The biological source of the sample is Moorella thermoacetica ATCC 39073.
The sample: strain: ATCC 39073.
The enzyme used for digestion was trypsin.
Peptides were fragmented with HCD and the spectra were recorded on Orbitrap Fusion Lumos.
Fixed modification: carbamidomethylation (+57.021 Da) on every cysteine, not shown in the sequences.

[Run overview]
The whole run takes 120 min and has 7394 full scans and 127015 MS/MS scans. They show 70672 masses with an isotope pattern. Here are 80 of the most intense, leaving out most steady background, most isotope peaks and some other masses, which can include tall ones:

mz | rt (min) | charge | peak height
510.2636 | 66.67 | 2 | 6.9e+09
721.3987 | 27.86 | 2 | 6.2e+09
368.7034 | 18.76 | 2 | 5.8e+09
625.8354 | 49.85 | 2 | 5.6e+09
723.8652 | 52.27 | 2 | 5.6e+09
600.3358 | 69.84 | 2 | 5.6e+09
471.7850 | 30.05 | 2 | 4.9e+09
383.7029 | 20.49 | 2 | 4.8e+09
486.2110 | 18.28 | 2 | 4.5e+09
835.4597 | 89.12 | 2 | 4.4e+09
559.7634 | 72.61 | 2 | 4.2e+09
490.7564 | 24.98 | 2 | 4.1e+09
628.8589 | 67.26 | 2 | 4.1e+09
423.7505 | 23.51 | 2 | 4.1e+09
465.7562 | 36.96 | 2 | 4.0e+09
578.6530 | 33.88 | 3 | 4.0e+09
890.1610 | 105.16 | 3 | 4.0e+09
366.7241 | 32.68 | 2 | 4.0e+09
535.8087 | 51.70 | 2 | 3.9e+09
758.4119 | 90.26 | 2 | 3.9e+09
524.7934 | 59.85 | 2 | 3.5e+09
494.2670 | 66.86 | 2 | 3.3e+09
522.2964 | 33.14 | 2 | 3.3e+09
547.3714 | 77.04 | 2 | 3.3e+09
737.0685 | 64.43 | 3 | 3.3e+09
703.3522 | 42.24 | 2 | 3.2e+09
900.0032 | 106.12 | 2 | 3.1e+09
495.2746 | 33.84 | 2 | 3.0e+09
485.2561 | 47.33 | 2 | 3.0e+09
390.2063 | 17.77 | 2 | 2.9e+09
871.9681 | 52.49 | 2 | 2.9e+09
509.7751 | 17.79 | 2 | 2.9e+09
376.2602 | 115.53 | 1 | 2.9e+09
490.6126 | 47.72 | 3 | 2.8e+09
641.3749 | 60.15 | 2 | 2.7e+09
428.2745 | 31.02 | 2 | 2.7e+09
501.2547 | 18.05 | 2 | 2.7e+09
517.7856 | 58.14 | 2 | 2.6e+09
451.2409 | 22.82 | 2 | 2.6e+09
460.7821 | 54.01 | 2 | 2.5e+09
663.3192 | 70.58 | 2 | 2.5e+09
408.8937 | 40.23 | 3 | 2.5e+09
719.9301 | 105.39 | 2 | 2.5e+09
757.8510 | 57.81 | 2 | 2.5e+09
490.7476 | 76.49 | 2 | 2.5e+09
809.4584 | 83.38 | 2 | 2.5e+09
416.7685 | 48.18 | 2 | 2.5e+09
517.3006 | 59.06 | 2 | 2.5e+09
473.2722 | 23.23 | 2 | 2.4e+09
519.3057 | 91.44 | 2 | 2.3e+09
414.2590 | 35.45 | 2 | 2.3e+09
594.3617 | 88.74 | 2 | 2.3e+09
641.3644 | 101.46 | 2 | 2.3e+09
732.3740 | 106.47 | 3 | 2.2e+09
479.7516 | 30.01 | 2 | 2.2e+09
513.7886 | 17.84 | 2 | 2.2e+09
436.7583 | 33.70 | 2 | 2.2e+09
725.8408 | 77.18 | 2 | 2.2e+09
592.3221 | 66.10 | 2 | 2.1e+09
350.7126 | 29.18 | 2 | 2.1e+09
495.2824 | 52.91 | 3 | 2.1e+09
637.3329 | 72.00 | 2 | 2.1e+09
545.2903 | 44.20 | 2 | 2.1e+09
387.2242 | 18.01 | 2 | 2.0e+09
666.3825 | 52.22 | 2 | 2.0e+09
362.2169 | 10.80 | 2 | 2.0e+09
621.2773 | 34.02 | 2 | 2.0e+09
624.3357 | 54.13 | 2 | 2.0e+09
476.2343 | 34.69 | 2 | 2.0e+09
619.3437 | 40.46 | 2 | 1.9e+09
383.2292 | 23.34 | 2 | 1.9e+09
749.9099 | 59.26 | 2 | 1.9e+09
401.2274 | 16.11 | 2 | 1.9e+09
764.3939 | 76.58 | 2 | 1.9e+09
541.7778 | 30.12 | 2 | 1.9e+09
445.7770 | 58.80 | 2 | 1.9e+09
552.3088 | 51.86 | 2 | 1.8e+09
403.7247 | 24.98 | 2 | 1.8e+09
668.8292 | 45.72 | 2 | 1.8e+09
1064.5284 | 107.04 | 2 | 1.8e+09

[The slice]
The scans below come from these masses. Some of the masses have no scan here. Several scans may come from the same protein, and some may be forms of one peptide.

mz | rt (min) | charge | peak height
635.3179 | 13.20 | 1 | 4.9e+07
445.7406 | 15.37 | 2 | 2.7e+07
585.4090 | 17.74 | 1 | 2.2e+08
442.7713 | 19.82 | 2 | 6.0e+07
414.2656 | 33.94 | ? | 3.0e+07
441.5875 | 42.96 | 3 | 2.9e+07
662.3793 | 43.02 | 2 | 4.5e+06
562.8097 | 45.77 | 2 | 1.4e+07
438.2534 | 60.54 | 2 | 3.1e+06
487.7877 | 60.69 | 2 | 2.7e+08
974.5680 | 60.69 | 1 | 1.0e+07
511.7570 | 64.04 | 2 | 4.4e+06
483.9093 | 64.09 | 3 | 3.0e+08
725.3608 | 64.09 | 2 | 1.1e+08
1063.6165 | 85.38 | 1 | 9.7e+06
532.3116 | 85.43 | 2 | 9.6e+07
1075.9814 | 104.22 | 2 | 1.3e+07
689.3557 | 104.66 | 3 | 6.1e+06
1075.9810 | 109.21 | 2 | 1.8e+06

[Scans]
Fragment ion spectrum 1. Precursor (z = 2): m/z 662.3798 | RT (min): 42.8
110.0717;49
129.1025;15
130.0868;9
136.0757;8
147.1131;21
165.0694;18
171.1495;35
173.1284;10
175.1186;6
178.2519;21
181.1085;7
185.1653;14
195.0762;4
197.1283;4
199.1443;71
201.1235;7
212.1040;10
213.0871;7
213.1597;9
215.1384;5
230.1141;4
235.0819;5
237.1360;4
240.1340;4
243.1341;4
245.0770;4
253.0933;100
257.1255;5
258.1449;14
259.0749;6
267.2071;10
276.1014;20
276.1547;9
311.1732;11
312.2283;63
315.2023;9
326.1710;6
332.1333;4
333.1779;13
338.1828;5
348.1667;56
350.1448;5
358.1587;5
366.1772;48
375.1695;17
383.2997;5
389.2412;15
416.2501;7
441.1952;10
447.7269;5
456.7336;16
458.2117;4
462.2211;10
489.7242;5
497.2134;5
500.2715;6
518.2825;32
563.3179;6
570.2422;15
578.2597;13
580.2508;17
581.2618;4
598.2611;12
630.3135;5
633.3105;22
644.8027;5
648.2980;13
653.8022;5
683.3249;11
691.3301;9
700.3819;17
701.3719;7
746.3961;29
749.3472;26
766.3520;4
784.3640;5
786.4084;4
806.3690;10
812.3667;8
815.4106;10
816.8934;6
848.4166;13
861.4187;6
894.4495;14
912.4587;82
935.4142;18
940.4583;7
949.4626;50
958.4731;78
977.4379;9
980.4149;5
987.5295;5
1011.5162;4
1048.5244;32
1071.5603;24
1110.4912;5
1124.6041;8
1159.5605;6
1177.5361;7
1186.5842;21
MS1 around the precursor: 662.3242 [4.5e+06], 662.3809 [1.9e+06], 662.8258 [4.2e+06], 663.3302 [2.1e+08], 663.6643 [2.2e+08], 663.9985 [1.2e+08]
Leading candidate: VVLVPDHFTPAK isolated at M+1 [99%]
Protein: 3-isopropylmalate dehydratase large subunit (leuC, Q2RG98)
Annotated peaks: {"912.4587": "y8", "199.1443": "b2", "312.2283": "b3", "110.0717": "H immonium", "171.1495": "a2", "147.1131": "y1", "700.3819": "y6", "456.7336": "y8²⁺", "129.1025": "y1-H2O", "894.4495": "y8-H2O", "598.2611": "int PDHFT", "815.4106": "y7", "130.0868": "y1-NH3", "315.2023": "y3", "1124.6041": "y10", "416.2501": "y4", "201.1235": "y2-NH3", "563.3179": "y5", "350.1448": "int PDH", "447.7269": "y8-H2O²⁺", "497.2134": "int PDHF", "1011.5162": "y9"}

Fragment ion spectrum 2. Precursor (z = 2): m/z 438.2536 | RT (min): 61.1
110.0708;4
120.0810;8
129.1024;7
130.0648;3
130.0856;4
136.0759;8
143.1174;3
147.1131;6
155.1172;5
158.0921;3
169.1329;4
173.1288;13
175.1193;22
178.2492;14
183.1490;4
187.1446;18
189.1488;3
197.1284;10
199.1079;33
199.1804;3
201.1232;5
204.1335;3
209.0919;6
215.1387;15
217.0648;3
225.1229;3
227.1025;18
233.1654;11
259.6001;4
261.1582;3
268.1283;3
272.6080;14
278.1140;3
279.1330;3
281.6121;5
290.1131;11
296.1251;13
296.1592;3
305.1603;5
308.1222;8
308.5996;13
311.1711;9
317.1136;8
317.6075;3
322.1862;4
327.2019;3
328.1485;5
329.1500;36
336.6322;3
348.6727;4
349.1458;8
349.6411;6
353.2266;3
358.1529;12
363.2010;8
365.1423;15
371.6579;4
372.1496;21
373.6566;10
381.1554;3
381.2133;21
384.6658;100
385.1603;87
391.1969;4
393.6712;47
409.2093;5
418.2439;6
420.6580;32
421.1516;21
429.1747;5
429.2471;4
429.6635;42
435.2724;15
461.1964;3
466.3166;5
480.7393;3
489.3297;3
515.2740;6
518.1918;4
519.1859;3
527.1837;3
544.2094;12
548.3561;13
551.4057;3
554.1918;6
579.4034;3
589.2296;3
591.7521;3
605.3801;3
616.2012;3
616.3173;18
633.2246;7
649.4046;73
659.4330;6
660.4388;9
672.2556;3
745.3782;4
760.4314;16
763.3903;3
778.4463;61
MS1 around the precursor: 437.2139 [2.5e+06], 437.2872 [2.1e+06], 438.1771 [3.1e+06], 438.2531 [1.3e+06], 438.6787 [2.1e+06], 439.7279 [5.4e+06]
Leading candidate: PETILFR [99%]
Protein: 3-isopropylmalate dehydratase large subunit (leuC, Q2RG98)
Annotated peaks: {"649.4046": "y5", "778.4463": "y6", "199.1079": "a2", "175.1193": "y1", "381.2133": "y6-NH3²⁺", "227.1025": "b2", "760.4314": "y6-H2O", "435.2724": "y3", "548.3561": "y4", "120.0810": "F immonium", "209.0919": "b2-H2O", "418.2439": "y3-NH3", "305.1603": "y2-NH3", "328.1485": "b3", "429.2471": "precursor-H2O²⁺", "322.1862": "y2", "158.0921": "y1-NH3"}

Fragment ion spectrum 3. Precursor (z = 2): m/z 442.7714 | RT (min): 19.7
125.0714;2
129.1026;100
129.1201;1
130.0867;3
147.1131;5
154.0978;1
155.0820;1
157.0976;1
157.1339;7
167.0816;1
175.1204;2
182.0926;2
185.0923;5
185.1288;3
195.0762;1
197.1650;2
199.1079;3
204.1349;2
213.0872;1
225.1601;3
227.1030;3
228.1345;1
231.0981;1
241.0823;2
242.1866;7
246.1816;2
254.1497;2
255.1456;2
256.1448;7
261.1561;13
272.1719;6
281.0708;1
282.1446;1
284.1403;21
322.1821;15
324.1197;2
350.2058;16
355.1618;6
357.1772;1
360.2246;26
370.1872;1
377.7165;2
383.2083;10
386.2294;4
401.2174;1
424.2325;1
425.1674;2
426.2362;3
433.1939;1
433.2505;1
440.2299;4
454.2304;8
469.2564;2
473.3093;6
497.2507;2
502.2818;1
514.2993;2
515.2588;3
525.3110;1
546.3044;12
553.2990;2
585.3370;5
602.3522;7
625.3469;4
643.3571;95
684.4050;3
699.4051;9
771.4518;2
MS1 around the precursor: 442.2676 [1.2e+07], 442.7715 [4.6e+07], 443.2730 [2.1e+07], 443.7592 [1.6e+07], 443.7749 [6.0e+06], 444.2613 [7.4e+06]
Leading candidate: LKPWVGGK [99%]
Protein: 3-isopropylmalate dehydratase large subunit (leuC, Q2RG98)
Annotated peaks: {"129.1026": "y1-H2O", "643.3571": "y6", "360.2246": "y4", "322.1821": "y6²⁺", "261.1561": "y3", "546.3044": "y5", "383.2083": "int PWV", "242.1866": "b2", "147.1131": "y1", "386.2294": "y7²⁺", "440.2299": "int PWVG", "130.0867": "y1-NH3", "225.1601": "b2-NH3", "497.2507": "int PWVGG", "771.4518": "y7", "204.1349": "y2", "377.7165": "y7-NH3²⁺"}
Likely interfering peptide: QAVAIEPR (2+), giving y1 175.1204, y2 272.1719, y3 401.2174, y4 514.2993, y5 585.3370, y6 684.4050

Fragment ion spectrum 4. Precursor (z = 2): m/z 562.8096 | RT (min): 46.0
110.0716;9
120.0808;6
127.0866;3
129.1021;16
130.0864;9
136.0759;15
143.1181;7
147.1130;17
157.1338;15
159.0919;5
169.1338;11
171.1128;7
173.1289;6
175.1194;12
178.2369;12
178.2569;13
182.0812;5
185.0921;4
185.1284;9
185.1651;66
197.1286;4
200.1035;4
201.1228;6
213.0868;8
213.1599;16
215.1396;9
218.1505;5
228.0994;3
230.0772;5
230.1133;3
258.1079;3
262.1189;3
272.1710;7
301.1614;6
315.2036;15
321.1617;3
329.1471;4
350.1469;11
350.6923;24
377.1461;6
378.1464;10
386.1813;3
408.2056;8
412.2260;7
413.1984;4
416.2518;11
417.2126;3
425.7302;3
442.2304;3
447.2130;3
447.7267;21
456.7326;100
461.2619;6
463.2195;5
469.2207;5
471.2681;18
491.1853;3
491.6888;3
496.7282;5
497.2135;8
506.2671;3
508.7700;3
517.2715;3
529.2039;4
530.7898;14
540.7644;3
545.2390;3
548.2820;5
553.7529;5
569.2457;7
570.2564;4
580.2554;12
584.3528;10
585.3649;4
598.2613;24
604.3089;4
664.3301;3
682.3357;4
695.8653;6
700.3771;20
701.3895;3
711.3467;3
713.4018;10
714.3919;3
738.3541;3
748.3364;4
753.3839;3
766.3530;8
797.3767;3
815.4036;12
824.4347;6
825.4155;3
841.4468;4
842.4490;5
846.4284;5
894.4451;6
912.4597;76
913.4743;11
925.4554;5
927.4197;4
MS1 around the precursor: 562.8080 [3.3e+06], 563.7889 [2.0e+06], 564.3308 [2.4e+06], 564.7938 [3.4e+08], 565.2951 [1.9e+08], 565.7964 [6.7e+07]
Leading candidate: LVPDHFTPAK [99%]
Protein: 3-isopropylmalate dehydratase large subunit (leuC, Q2RG98)
Annotated peaks: {"456.7326": "y8²⁺", "912.4597": "y8", "185.1651": "a2", "350.6923": "y6²⁺", "598.2613": "int PDHFT", "447.7267": "y8-H2O²⁺", "700.3771": "y6", "147.1130": "y1", "213.1599": "b2", "129.1021": "y1-H2O", "315.2036": "y3", "815.4036": "y7", "416.2518": "y4", "350.1469": "int PDH", "169.1338": "int VP-CO", "130.0864": "y1-NH3", "110.0716": "H immonium", "408.2056": "y7²⁺", "213.0868": "int PD", "497.2135": "int PDHF", "120.0808": "F immonium", "894.4451": "y8-H2O", "201.1228": "y2-NH3", "218.1505": "y2", "185.0921": "int PD-CO", "197.1286": "int VP", "506.2671": "y9²⁺", "417.2126": "int FTPA", "386.1813": "int HFT"}

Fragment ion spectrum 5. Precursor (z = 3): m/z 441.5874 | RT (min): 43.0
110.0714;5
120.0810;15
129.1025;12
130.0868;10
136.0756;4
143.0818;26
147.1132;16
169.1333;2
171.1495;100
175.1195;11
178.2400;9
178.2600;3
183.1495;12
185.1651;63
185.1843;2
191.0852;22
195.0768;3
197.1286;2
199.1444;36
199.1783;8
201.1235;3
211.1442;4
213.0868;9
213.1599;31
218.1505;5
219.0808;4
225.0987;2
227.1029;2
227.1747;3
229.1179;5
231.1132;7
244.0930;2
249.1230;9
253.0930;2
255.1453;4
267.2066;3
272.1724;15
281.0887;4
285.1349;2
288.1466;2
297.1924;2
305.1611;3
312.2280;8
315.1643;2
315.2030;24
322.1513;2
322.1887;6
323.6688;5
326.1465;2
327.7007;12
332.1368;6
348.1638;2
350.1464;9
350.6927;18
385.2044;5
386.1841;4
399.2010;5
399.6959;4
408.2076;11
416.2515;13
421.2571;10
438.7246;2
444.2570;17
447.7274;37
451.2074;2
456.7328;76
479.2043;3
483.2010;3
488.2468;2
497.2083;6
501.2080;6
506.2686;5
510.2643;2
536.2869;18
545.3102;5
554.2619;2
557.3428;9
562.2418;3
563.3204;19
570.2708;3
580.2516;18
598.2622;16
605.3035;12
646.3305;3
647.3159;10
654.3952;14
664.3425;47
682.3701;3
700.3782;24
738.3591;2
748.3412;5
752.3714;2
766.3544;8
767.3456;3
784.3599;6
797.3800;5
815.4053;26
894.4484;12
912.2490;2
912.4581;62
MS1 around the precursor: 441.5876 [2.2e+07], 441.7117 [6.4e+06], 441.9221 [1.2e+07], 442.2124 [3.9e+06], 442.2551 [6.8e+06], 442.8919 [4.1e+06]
Compared with scan 4, this peptide measures about 198.14 Da heavier. Shared peaks include that scan's y4, y6, y6²⁺, y7, y7²⁺, y8, y8²⁺ and y9²⁺.
Leading candidate: VVLVPDHFTPAK [99%]
Protein: 3-isopropylmalate dehydratase large subunit (leuC, Q2RG98)
Annotated peaks: {"171.1495": "a2", "456.7328": "y8²⁺", "185.1651": "int VL-CO", "912.4581": "y8", "447.7274": "y8-H2O²⁺", "199.1444": "b2", "213.1599": "int VL", "815.4053": "y7", "315.2030": "y3", "700.3782": "y6", "563.3204": "y5", "350.6927": "y6²⁺", "147.1132": "y1", "598.2622": "int PDHFT", "120.0810": "F immonium", "416.2515": "y4", "129.1025": "y1-H2O", "894.4484": "y8-H2O", "408.2076": "y7²⁺", "130.0868": "y1-NH3", "350.1464": "int PDH", "213.0868": "int PD", "249.1230": "int FT", "312.2280": "b3", "231.1132": "int FT-H2O", "501.2080": "int DHFT", "545.3102": "y5-H2O", "218.1505": "y2", "399.2010": "y7-H2O²⁺", "110.0714": "H immonium", "506.2686": "y9²⁺", "386.1841": "int HFT", "399.6959": "y7-NH3²⁺", "201.1235": "y2-NH3", "682.3701": "y6-H2O", "169.1333": "int VP-CO", "285.1349": "int HF", "253.0930": "int DH", "297.1924": "y3-H2O", "197.1286": "int VP", "225.0987": "int DH-CO"}

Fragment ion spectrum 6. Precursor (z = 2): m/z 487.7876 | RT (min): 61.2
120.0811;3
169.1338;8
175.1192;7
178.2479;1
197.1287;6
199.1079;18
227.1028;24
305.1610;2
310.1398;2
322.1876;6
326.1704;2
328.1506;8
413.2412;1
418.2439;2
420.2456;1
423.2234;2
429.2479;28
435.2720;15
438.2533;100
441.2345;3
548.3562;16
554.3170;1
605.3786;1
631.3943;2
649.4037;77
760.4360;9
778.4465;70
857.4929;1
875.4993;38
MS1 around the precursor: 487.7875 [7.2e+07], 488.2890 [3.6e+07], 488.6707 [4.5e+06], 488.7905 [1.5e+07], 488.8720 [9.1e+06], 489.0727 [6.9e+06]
Against scan 2, the neutral mass is about 99.07 Da heavier. The peaks in common include that scan's y1, y2, y3, y4, y5 and y6. Shifted by that mass: that scan's b2 to 326.1704 (b3 here).
Leading candidate: VPETILFR [99%]
Protein: 3-isopropylmalate dehydratase large subunit (leuC, Q2RG98)
Annotated peaks: {"438.2533": "y7²⁺", "649.4037": "y5", "778.4465": "y6", "875.4993": "y7", "429.2479": "y7-H2O²⁺", "227.1028": "int PE", "199.1079": "int PE-CO", "548.3562": "y4", "435.2720": "y3", "760.4360": "y6-H2O", "169.1338": "a2", "328.1506": "int PET", "175.1192": "y1", "197.1287": "b2", "322.1876": "y2", "120.0811": "F immonium", "441.2345": "int PETI", "326.1704": "b3", "310.1398": "int PET-H2O", "305.1610": "y2-NH3", "418.2439": "y3-NH3", "631.3943": "y5-H2O", "554.3170": "int PETIL", "857.4929": "y7-H2O"}

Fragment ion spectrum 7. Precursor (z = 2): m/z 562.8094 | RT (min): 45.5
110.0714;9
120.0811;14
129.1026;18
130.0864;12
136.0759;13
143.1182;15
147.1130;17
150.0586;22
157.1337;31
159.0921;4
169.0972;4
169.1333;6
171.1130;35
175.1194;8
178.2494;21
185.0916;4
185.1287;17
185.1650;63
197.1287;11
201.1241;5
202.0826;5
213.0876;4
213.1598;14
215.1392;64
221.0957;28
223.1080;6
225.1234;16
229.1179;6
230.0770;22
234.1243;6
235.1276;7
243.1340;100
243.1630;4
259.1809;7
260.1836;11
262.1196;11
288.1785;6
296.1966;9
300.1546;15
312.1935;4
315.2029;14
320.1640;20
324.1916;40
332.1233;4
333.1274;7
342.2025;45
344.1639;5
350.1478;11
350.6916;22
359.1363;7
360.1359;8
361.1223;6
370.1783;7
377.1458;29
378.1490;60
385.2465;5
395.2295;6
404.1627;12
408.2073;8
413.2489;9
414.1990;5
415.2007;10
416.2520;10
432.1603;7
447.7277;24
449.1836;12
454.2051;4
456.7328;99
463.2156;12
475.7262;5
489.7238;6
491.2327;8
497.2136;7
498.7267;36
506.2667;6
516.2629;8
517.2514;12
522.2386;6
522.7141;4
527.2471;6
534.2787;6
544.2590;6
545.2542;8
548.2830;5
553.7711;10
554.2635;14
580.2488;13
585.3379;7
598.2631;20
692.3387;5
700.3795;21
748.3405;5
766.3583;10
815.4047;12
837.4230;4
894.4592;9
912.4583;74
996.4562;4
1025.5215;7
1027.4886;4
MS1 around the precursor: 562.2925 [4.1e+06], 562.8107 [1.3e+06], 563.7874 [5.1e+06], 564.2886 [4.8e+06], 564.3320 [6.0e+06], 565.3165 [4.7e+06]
The same precursor as scan 4. Recurring here: that scan's y4, y6, y6²⁺, y7, y7²⁺, y8, y8²⁺ and y9²⁺.
Leading candidate: LVPDHFTPAK [99%]
Protein: 3-isopropylmalate dehydratase large subunit (leuC, Q2RG98)
Annotated peaks: {"456.7328": "y8²⁺", "912.4583": "y8", "185.1650": "a2", "447.7277": "y8-H2O²⁺", "350.6916": "y6²⁺", "700.3795": "y6", "598.2631": "int PDHFT", "129.1026": "y1-H2O", "147.1130": "y1", "120.0811": "F immonium", "315.2029": "y3", "213.1598": "b2", "815.4047": "y7", "130.0864": "y1-NH3", "350.1478": "int PDH", "416.2520": "y4", "110.0714": "H immonium", "408.2073": "y7²⁺", "497.2136": "int PDHF", "506.2667": "y9²⁺", "201.1241": "y2-NH3"}

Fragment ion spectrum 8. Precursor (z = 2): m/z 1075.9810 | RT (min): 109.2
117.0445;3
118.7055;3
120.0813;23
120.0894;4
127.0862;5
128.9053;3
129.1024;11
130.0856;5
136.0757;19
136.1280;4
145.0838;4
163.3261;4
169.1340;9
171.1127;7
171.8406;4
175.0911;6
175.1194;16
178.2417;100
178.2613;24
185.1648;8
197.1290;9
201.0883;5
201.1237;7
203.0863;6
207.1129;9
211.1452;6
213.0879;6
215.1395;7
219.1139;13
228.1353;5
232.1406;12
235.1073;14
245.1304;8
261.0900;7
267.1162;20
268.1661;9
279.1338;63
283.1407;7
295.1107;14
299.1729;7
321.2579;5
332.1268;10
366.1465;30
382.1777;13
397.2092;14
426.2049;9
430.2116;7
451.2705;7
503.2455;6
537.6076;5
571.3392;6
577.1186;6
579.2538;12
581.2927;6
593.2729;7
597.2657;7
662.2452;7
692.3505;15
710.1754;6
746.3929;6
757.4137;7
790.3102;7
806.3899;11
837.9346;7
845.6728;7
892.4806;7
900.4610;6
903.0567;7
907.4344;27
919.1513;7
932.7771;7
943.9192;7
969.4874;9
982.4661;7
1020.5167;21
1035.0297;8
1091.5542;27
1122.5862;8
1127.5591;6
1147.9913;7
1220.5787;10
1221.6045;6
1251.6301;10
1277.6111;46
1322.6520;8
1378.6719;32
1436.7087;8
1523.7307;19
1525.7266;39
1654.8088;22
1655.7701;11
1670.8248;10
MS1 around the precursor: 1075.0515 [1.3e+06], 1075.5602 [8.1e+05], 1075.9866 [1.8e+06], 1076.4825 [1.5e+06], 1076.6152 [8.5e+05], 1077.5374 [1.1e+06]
Leading candidate: YMAMEFTGEAITNLSMEGR [99%]
Protein: 3-isopropylmalate dehydratase large subunit (leuC, Q2RG98)
Annotated peaks: {"1277.6111": "y12", "1525.7266": "y14", "1378.6719": "y13", "366.1465": "b3", "907.4344": "y8", "1091.5542": "y10", "120.0813": "F immonium", "1020.5167": "y9", "267.1162": "a2", "136.0757": "Y immonium", "175.1194": "y1", "692.3505": "y6", "295.1107": "b2", "232.1406": "y2", "579.2538": "y5", "806.3899": "y7", "1220.5787": "y11", "332.1268": "int AME"}

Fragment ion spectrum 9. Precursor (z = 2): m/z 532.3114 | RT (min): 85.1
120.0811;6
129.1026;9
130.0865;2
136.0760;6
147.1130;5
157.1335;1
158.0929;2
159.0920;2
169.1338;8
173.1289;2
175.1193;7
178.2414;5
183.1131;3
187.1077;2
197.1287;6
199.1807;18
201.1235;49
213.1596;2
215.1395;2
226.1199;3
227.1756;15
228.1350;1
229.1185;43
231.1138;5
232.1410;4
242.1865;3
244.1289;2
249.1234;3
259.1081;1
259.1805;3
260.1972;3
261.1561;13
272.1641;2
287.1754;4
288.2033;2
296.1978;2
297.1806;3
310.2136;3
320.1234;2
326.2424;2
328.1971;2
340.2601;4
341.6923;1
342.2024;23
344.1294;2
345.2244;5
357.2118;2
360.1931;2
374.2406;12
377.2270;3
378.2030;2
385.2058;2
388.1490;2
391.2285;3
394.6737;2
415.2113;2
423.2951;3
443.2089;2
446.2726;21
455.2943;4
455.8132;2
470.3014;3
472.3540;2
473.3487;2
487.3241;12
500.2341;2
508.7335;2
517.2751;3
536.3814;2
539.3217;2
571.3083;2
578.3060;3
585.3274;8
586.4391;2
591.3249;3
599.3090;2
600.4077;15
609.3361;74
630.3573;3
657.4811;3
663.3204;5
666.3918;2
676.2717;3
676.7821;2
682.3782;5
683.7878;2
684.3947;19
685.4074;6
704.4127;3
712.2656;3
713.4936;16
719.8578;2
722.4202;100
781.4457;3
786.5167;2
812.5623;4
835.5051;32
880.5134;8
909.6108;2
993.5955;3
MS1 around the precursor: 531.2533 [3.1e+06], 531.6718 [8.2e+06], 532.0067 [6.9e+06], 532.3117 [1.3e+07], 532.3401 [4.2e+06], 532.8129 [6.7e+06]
Leading candidate: DLILYTIGR [99%]
Protein: 3-isopropylmalate dehydratase large subunit (leuC, Q2RG98)
Annotated peaks: {"722.4202": "y6", "609.3361": "y5", "201.1235": "a2", "229.1185": "b2", "835.5051": "y7", "342.2024": "b3", "446.2726": "y4", "199.1807": "int LI-CO", "227.1756": "int LI", "175.1193": "y1", "197.1287": "int TI-H2O", "136.0760": "Y immonium", "345.2244": "y3", "340.2601": "int LIL", "232.1410": "y2", "591.3249": "y5-H2O", "704.4127": "y6-H2O", "328.1971": "y3-NH3", "378.2030": "int LYT", "158.0929": "y1-NH3", "360.1931": "int LYT-H2O", "215.1395": "int TI"}
Likely interfering peptide: LKEVDVPVILILNK (3+), giving y1 147.1130, b2 242.1865, y2 261.1561, y3 374.2406, b4 470.3014, y4 487.3241, b5 585.3274, y5 600.4077, b6 684.3947, y6 713.4936, b7 781.4457, y7 812.5623, b8 880.5134, y8 909.6108, b9 993.5955

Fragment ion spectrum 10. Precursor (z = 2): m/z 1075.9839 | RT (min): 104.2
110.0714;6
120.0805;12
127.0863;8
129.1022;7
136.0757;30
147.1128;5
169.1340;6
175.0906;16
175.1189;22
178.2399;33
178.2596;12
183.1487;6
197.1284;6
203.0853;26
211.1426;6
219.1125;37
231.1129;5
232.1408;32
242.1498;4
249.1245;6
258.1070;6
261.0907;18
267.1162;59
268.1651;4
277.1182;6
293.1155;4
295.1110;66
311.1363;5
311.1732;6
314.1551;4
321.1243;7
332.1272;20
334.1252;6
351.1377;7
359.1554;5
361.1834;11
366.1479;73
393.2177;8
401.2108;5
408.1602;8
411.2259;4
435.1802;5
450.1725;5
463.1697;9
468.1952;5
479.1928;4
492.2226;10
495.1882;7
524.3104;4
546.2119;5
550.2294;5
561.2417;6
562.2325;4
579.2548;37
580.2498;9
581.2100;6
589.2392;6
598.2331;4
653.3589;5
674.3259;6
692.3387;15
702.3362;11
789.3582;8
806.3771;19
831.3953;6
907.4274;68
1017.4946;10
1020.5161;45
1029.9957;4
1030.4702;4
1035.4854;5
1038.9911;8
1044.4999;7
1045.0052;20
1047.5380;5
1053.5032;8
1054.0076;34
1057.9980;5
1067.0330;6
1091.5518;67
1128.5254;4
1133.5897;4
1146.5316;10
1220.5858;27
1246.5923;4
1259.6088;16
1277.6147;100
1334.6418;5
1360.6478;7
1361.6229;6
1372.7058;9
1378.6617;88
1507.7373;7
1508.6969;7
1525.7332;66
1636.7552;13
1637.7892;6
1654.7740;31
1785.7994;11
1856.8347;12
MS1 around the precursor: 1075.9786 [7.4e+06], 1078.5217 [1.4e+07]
The same precursor as scan 8, but 5 min earlier. Shared peaks include scan 8's y7, y8, y9, y10, y11, y12, y13 and y14.
Leading candidate: YMAMEFTGEAITNLSMEGR [99%]
Protein: 3-isopropylmalate dehydratase large subunit (leuC, Q2RG98)
Annotated peaks: {"1277.6147": "y12", "1378.6617": "y13", "366.1479": "b3", "907.4274": "y8", "1091.5518": "y10", "1525.7332": "y14", "295.1110": "b2", "267.1162": "a2", "1020.5161": "y9", "579.2548": "y5", "232.1408": "y2", "1654.7740": "y15", "136.0757": "Y immonium", "1220.5858": "y11", "203.0853": "int MA", "175.1189": "y1", "332.1272": "int AME", "806.3771": "y7", "261.0907": "int ME", "175.0906": "int MA-CO", "1259.6088": "y12-H2O", "692.3387": "y6", "1636.7552": "y15-H2O", "120.0805": "F immonium", "1856.8347": "y17", "361.1834": "y3", "1785.7994": "y16", "492.2226": "y4", "463.1697": "int MAME", "789.3582": "y7-NH3", "408.1602": "int MEF", "1360.6478": "y13-H2O", "1508.6969": "y14-NH3", "334.1252": "int MAM", "258.1070": "int GEA", "561.2417": "y5-H2O", "249.1245": "int FT", "277.1182": "int EF", "674.3259": "y6-H2O", "359.1554": "int TGEA", "231.1129": "int FT-H2O", "562.2325": "y5-NH3", "479.1928": "int AMEF"}

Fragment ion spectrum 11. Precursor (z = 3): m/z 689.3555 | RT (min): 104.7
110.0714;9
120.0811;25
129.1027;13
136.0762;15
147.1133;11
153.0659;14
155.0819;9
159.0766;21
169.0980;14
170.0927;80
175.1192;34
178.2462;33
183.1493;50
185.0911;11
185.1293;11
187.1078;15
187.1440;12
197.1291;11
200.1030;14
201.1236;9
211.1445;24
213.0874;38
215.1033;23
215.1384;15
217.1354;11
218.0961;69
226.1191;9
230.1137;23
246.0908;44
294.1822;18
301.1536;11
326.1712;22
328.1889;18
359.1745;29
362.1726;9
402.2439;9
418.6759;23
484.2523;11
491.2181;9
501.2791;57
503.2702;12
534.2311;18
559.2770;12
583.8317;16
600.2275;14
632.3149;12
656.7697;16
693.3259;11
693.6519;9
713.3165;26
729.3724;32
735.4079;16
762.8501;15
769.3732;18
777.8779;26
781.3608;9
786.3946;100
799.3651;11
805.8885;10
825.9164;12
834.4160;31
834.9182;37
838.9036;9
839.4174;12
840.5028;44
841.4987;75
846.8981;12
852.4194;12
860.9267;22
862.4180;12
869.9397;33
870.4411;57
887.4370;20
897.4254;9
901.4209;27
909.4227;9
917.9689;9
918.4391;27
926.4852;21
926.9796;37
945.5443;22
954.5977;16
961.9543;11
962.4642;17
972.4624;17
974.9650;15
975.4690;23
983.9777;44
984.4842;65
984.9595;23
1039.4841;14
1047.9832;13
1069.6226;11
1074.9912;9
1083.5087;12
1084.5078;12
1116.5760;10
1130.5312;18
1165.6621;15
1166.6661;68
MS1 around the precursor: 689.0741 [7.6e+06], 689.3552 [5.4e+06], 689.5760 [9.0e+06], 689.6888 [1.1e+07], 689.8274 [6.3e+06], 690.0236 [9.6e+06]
Leading candidate: VDLALGNDITAPLAIQEFK with a calcium ion in place of two protons (+37.947 Da); the site is not settled [90%]
Protein: 3-isopropylmalate dehydratase large subunit (leuC, Q2RG98)
Annotated peaks: {"870.4411": "y16²⁺ 13C", "926.9796": "y17²⁺ 13C", "834.9182": "y15²⁺ 13C", "869.9397": "y16²⁺", "834.4160": "y15²⁺", "777.8779": "y14²⁺", "120.0811": "F immonium", "975.4690": "y18-NH3²⁺", "215.1033": "b2", "860.9267": "y16-H2O²⁺", "945.5443": "y8", "926.4852": "y17²⁺", "328.1889": "b3", "294.1822": "y2", "769.3732": "y14-NH3²⁺", "735.4079": "y6", "187.1078": "a2", "129.1027": "y1-H2O", "825.9164": "y15-NH3²⁺", "147.1133": "y1", "917.9689": "y17-NH3²⁺"}

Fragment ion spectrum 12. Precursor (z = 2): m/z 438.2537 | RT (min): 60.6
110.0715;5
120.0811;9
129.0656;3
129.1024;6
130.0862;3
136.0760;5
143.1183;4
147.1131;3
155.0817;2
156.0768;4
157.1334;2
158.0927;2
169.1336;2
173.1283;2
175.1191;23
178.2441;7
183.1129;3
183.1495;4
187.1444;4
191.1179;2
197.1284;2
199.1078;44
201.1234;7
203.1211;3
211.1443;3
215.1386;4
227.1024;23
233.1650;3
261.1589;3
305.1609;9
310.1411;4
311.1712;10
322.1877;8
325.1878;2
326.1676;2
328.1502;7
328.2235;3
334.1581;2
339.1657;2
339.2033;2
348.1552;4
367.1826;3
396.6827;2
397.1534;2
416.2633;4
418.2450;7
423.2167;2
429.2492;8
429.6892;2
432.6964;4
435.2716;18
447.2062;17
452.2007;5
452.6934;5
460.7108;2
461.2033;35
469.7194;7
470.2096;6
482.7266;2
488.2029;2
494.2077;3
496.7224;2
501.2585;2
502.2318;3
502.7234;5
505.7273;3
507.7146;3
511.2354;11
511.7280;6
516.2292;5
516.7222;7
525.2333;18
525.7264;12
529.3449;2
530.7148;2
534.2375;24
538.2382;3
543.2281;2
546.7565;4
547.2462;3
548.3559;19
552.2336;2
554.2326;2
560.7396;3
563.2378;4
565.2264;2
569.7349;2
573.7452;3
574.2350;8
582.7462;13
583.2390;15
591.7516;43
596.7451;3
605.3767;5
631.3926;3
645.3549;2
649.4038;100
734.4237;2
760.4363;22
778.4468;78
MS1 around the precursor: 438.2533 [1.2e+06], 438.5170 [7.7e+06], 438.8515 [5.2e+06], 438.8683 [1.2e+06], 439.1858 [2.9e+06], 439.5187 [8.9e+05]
The same precursor as scan 2. Recurring here: scan 2's b2, b3, y1, y2, y3, y4, y5 and y6.
Leading candidate: PETILFR [99%]
Protein: 3-isopropylmalate dehydratase large subunit (leuC, Q2RG98)
Annotated peaks: {"649.4038": "y5", "778.4468": "y6", "199.1078": "a2", "227.1024": "b2", "175.1191": "y1", "760.4363": "y6-H2O", "548.3559": "y4", "435.2716": "y3", "305.1609": "y2-NH3", "120.0811": "F immonium", "429.2492": "precursor-H2O²⁺", "322.1877": "y2", "328.1502": "b3", "418.2450": "y3-NH3", "215.1386": "int TI", "187.1444": "int TI-CO", "310.1411": "b3-H2O", "233.1650": "int LF-CO", "328.2235": "int TIL", "631.3926": "y5-H2O", "261.1589": "int LF", "197.1284": "int TI-H2O", "158.0927": "y1-NH3"}

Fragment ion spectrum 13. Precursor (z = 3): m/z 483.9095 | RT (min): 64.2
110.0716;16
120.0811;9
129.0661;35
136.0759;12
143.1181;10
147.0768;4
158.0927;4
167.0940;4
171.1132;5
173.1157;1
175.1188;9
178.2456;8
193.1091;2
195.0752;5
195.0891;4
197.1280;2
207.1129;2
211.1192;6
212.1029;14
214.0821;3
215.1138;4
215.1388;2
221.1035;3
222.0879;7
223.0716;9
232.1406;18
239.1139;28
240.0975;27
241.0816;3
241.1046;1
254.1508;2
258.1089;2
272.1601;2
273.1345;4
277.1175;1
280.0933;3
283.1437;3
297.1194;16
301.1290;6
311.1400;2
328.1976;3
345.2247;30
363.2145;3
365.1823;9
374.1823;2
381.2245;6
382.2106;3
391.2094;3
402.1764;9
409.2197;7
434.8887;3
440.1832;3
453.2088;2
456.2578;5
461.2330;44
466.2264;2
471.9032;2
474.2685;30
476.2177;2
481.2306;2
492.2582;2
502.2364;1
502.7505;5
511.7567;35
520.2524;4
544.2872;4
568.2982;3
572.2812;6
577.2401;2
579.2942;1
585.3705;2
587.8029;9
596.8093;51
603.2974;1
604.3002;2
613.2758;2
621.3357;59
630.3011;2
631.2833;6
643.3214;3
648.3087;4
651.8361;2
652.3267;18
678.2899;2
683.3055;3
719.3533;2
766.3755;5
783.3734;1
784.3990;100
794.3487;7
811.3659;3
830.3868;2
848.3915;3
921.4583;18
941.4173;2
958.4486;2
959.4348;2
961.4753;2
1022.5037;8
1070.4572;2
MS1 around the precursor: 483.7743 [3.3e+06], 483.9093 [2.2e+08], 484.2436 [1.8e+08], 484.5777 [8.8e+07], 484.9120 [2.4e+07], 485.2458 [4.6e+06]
Leading candidate: EQGLTHYFEIGR [99%]
Protein: 3-isopropylmalate dehydratase large subunit (leuC, Q2RG98)
Annotated peaks: {"784.3990": "y6", "621.3357": "y5", "596.8093": "y10²⁺", "461.2330": "y7²⁺", "511.7567": "y8²⁺", "474.2685": "y4", "345.2247": "y3", "239.1139": "int TH", "240.0975": "b2-H2O", "652.3267": "y11-NH3²⁺", "232.1406": "y2", "921.4583": "y7", "110.0716": "H immonium", "297.1194": "b3-H2O", "136.0759": "Y immonium", "143.1181": "int GL-CO", "402.1764": "int THY", "120.0811": "F immonium", "175.1188": "y1", "587.8029": "y10-H2O²⁺", "1022.5037": "y8", "409.2197": "int GLTH", "301.1290": "int HY", "211.1192": "int TH-CO", "456.2578": "y4-H2O", "502.7505": "y8-H2O²⁺", "171.1132": "int GL", "273.1345": "int HY-CO", "158.0927": "y1-NH3", "215.1138": "y2-NH3", "648.3087": "b6-H2O", "811.3659": "b7-H2O", "221.1035": "int TH-H2O", "568.2982": "y9²⁺", "328.1976": "y3-NH3", "241.0816": "b2-NH3", "283.1437": "int YF-CO", "440.1832": "int YFE", "651.8361": "y11-H2O²⁺", "258.1089": "b2", "197.1280": "int LT-H2O", "272.1601": "int GLT", "215.1388": "int LT", "959.4348": "b8-NH3", "254.1508": "int GLT-H2O", "577.2401": "int HYFE", "958.4486": "b8-H2O", "311.1400": "int YF", "277.1175": "int FE", "173.1157": "y3²⁺"}

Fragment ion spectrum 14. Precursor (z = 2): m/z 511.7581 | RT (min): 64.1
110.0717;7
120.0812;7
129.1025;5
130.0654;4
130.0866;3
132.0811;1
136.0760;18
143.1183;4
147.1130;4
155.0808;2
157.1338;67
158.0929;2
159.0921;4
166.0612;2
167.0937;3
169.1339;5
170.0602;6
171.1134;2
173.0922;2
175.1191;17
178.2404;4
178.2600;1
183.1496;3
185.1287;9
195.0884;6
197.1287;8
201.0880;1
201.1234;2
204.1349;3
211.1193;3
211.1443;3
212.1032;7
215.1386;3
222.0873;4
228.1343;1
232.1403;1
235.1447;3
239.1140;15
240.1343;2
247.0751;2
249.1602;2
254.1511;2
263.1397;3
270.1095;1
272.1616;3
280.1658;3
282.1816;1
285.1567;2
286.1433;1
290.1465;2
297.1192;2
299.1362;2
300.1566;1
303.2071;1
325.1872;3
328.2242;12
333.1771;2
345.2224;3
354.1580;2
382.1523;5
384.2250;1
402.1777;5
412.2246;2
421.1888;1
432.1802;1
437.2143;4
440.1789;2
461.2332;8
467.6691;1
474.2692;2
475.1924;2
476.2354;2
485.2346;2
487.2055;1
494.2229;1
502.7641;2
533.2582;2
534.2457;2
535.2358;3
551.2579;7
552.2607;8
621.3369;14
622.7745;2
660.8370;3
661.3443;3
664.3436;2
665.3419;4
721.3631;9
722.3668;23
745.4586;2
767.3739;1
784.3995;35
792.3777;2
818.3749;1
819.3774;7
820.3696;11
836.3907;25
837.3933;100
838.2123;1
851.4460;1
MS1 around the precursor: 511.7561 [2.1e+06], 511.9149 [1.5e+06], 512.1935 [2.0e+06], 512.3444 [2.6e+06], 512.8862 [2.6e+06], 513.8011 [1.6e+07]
Compared with scan 13, this peptide measures about 427.21 Da lighter. Recurring here: that scan's y1, y2, y3, y4, y5, y6 and y7²⁺.
Leading candidate: THYFEIGR [99%]
Protein: 3-isopropylmalate dehydratase large subunit (leuC, Q2RG98)
Annotated peaks: {"784.3995": "y6", "136.0760": "Y immonium", "175.1191": "y1", "239.1140": "b2", "621.3369": "y5", "461.2332": "y7²⁺", "120.0812": "F immonium", "110.0717": "H immonium", "402.1777": "b3", "345.2224": "y3", "211.1193": "a2", "474.2692": "y4", "440.1789": "int YFE", "158.0929": "y1-NH3", "767.3739": "y6-NH3", "232.1403": "y2", "300.1566": "int EIG"}

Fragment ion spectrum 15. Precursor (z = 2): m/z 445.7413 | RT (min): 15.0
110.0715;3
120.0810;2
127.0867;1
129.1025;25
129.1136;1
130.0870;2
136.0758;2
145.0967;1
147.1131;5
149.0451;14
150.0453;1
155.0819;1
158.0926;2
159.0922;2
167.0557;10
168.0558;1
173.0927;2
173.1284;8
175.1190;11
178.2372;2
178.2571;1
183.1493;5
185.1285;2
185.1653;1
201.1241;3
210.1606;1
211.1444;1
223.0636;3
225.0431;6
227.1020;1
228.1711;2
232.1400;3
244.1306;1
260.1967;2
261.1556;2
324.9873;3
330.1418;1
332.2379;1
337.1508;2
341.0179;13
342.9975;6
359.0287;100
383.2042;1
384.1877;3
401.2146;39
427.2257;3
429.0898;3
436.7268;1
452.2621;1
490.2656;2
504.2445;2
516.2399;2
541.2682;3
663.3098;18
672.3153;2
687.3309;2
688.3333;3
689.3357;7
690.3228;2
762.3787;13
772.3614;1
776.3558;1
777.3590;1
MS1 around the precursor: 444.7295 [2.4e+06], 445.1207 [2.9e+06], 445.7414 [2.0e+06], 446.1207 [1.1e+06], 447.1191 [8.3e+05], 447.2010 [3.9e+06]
Leading candidate: KVFDPER [99%]
Protein: 3-isopropylmalate dehydratase large subunit (leuC, Q2RG98)
Annotated peaks: {"401.2146": "y3", "663.3098": "y5", "762.3787": "y6", "175.1190": "y1", "384.1877": "y3-NH3", "120.0810": "F immonium", "490.2656": "b4", "516.2399": "y4", "158.0926": "y1-NH3", "228.1711": "b2", "210.1606": "b2-H2O", "383.2042": "y3-H2O", "211.1444": "b2-NH3", "129.1136": "R immonium"}

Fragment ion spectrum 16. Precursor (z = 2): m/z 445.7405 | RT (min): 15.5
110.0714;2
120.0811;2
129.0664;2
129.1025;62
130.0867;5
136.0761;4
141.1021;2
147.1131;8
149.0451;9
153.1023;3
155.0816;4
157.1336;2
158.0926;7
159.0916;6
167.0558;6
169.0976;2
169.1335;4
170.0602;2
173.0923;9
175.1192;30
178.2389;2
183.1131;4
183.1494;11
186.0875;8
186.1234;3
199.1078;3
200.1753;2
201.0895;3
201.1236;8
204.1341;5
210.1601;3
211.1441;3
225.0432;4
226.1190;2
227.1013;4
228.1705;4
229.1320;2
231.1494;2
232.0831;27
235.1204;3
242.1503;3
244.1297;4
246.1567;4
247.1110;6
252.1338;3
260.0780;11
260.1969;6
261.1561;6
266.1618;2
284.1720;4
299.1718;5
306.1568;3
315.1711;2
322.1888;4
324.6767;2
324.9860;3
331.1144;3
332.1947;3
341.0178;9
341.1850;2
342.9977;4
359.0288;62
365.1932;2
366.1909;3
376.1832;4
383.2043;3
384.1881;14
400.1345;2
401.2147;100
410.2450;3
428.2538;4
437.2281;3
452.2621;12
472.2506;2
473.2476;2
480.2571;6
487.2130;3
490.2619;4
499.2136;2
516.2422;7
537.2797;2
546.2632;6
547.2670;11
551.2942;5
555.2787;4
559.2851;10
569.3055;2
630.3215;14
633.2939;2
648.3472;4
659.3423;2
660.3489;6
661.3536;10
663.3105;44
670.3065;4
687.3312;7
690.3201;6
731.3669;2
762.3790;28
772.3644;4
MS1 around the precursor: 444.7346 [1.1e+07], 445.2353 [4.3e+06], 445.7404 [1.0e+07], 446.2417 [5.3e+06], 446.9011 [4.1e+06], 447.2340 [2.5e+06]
The same precursor as scan 15 and at about the same time. Shared peaks include that scan's b2, b4, y1, y3, y4, y5 and y6.
Leading candidate: KVFDPER [99%]
Protein: 3-isopropylmalate dehydratase large subunit (leuC, Q2RG98)
Annotated peaks: {"401.2147": "y3", "663.3105": "y5", "175.1192": "y1", "762.3790": "y6", "384.1881": "y3-NH3", "516.2422": "y4", "158.0926": "y1-NH3", "490.2619": "b4", "228.1705": "b2", "210.1601": "b2-H2O", "437.2281": "precursor-NH3²⁺", "383.2043": "y3-H2O", "211.1441": "b2-NH3", "569.3055": "b5-H2O", "499.2136": "y4-NH3", "120.0811": "F immonium", "200.1753": "a2"}

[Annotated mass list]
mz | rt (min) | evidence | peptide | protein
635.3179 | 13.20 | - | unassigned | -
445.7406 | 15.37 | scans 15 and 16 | KVFDPER | leuC
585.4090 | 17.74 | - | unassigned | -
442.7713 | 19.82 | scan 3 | LKPWVGGK | leuC
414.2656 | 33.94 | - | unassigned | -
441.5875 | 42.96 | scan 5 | VVLVPDHFTPAK | leuC
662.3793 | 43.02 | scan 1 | VVLVPDHFTPAK isolated at M+1 | leuC
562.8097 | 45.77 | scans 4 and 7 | LVPDHFTPAK | leuC
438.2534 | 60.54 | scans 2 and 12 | PETILFR | leuC
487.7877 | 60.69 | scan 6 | VPETILFR | leuC
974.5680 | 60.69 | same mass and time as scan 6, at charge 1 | VPETILFR | leuC
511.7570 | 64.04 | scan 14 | THYFEIGR | leuC
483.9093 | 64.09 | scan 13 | EQGLTHYFEIGR | leuC
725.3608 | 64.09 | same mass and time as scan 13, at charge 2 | EQGLTHYFEIGR | leuC
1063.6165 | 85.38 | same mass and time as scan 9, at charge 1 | DLILYTIGR | leuC
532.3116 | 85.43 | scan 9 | DLILYTIGR | leuC
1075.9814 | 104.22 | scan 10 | YMAMEFTGEAITNLSMEGR | leuC
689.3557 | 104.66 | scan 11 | VDLALGNDITAPLAIQEFK with a calcium ion in place of two protons (+37.947 Da) (unlocalised) | leuC
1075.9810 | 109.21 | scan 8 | YMAMEFTGEAITNLSMEGR | leuC

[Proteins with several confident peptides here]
- Scans 1, 2, 3, 4, 5, 6, 7, 8, 9, 10, 11, 12, 13, 14, 15 and 16: 11 peptides of 3-isopropylmalate dehydratase large subunit (leuC, Q2RG98). These scans cover residues 29-47, 53-71, 88-99, 157-164, 169-185 and 193-211 of its 421 residues.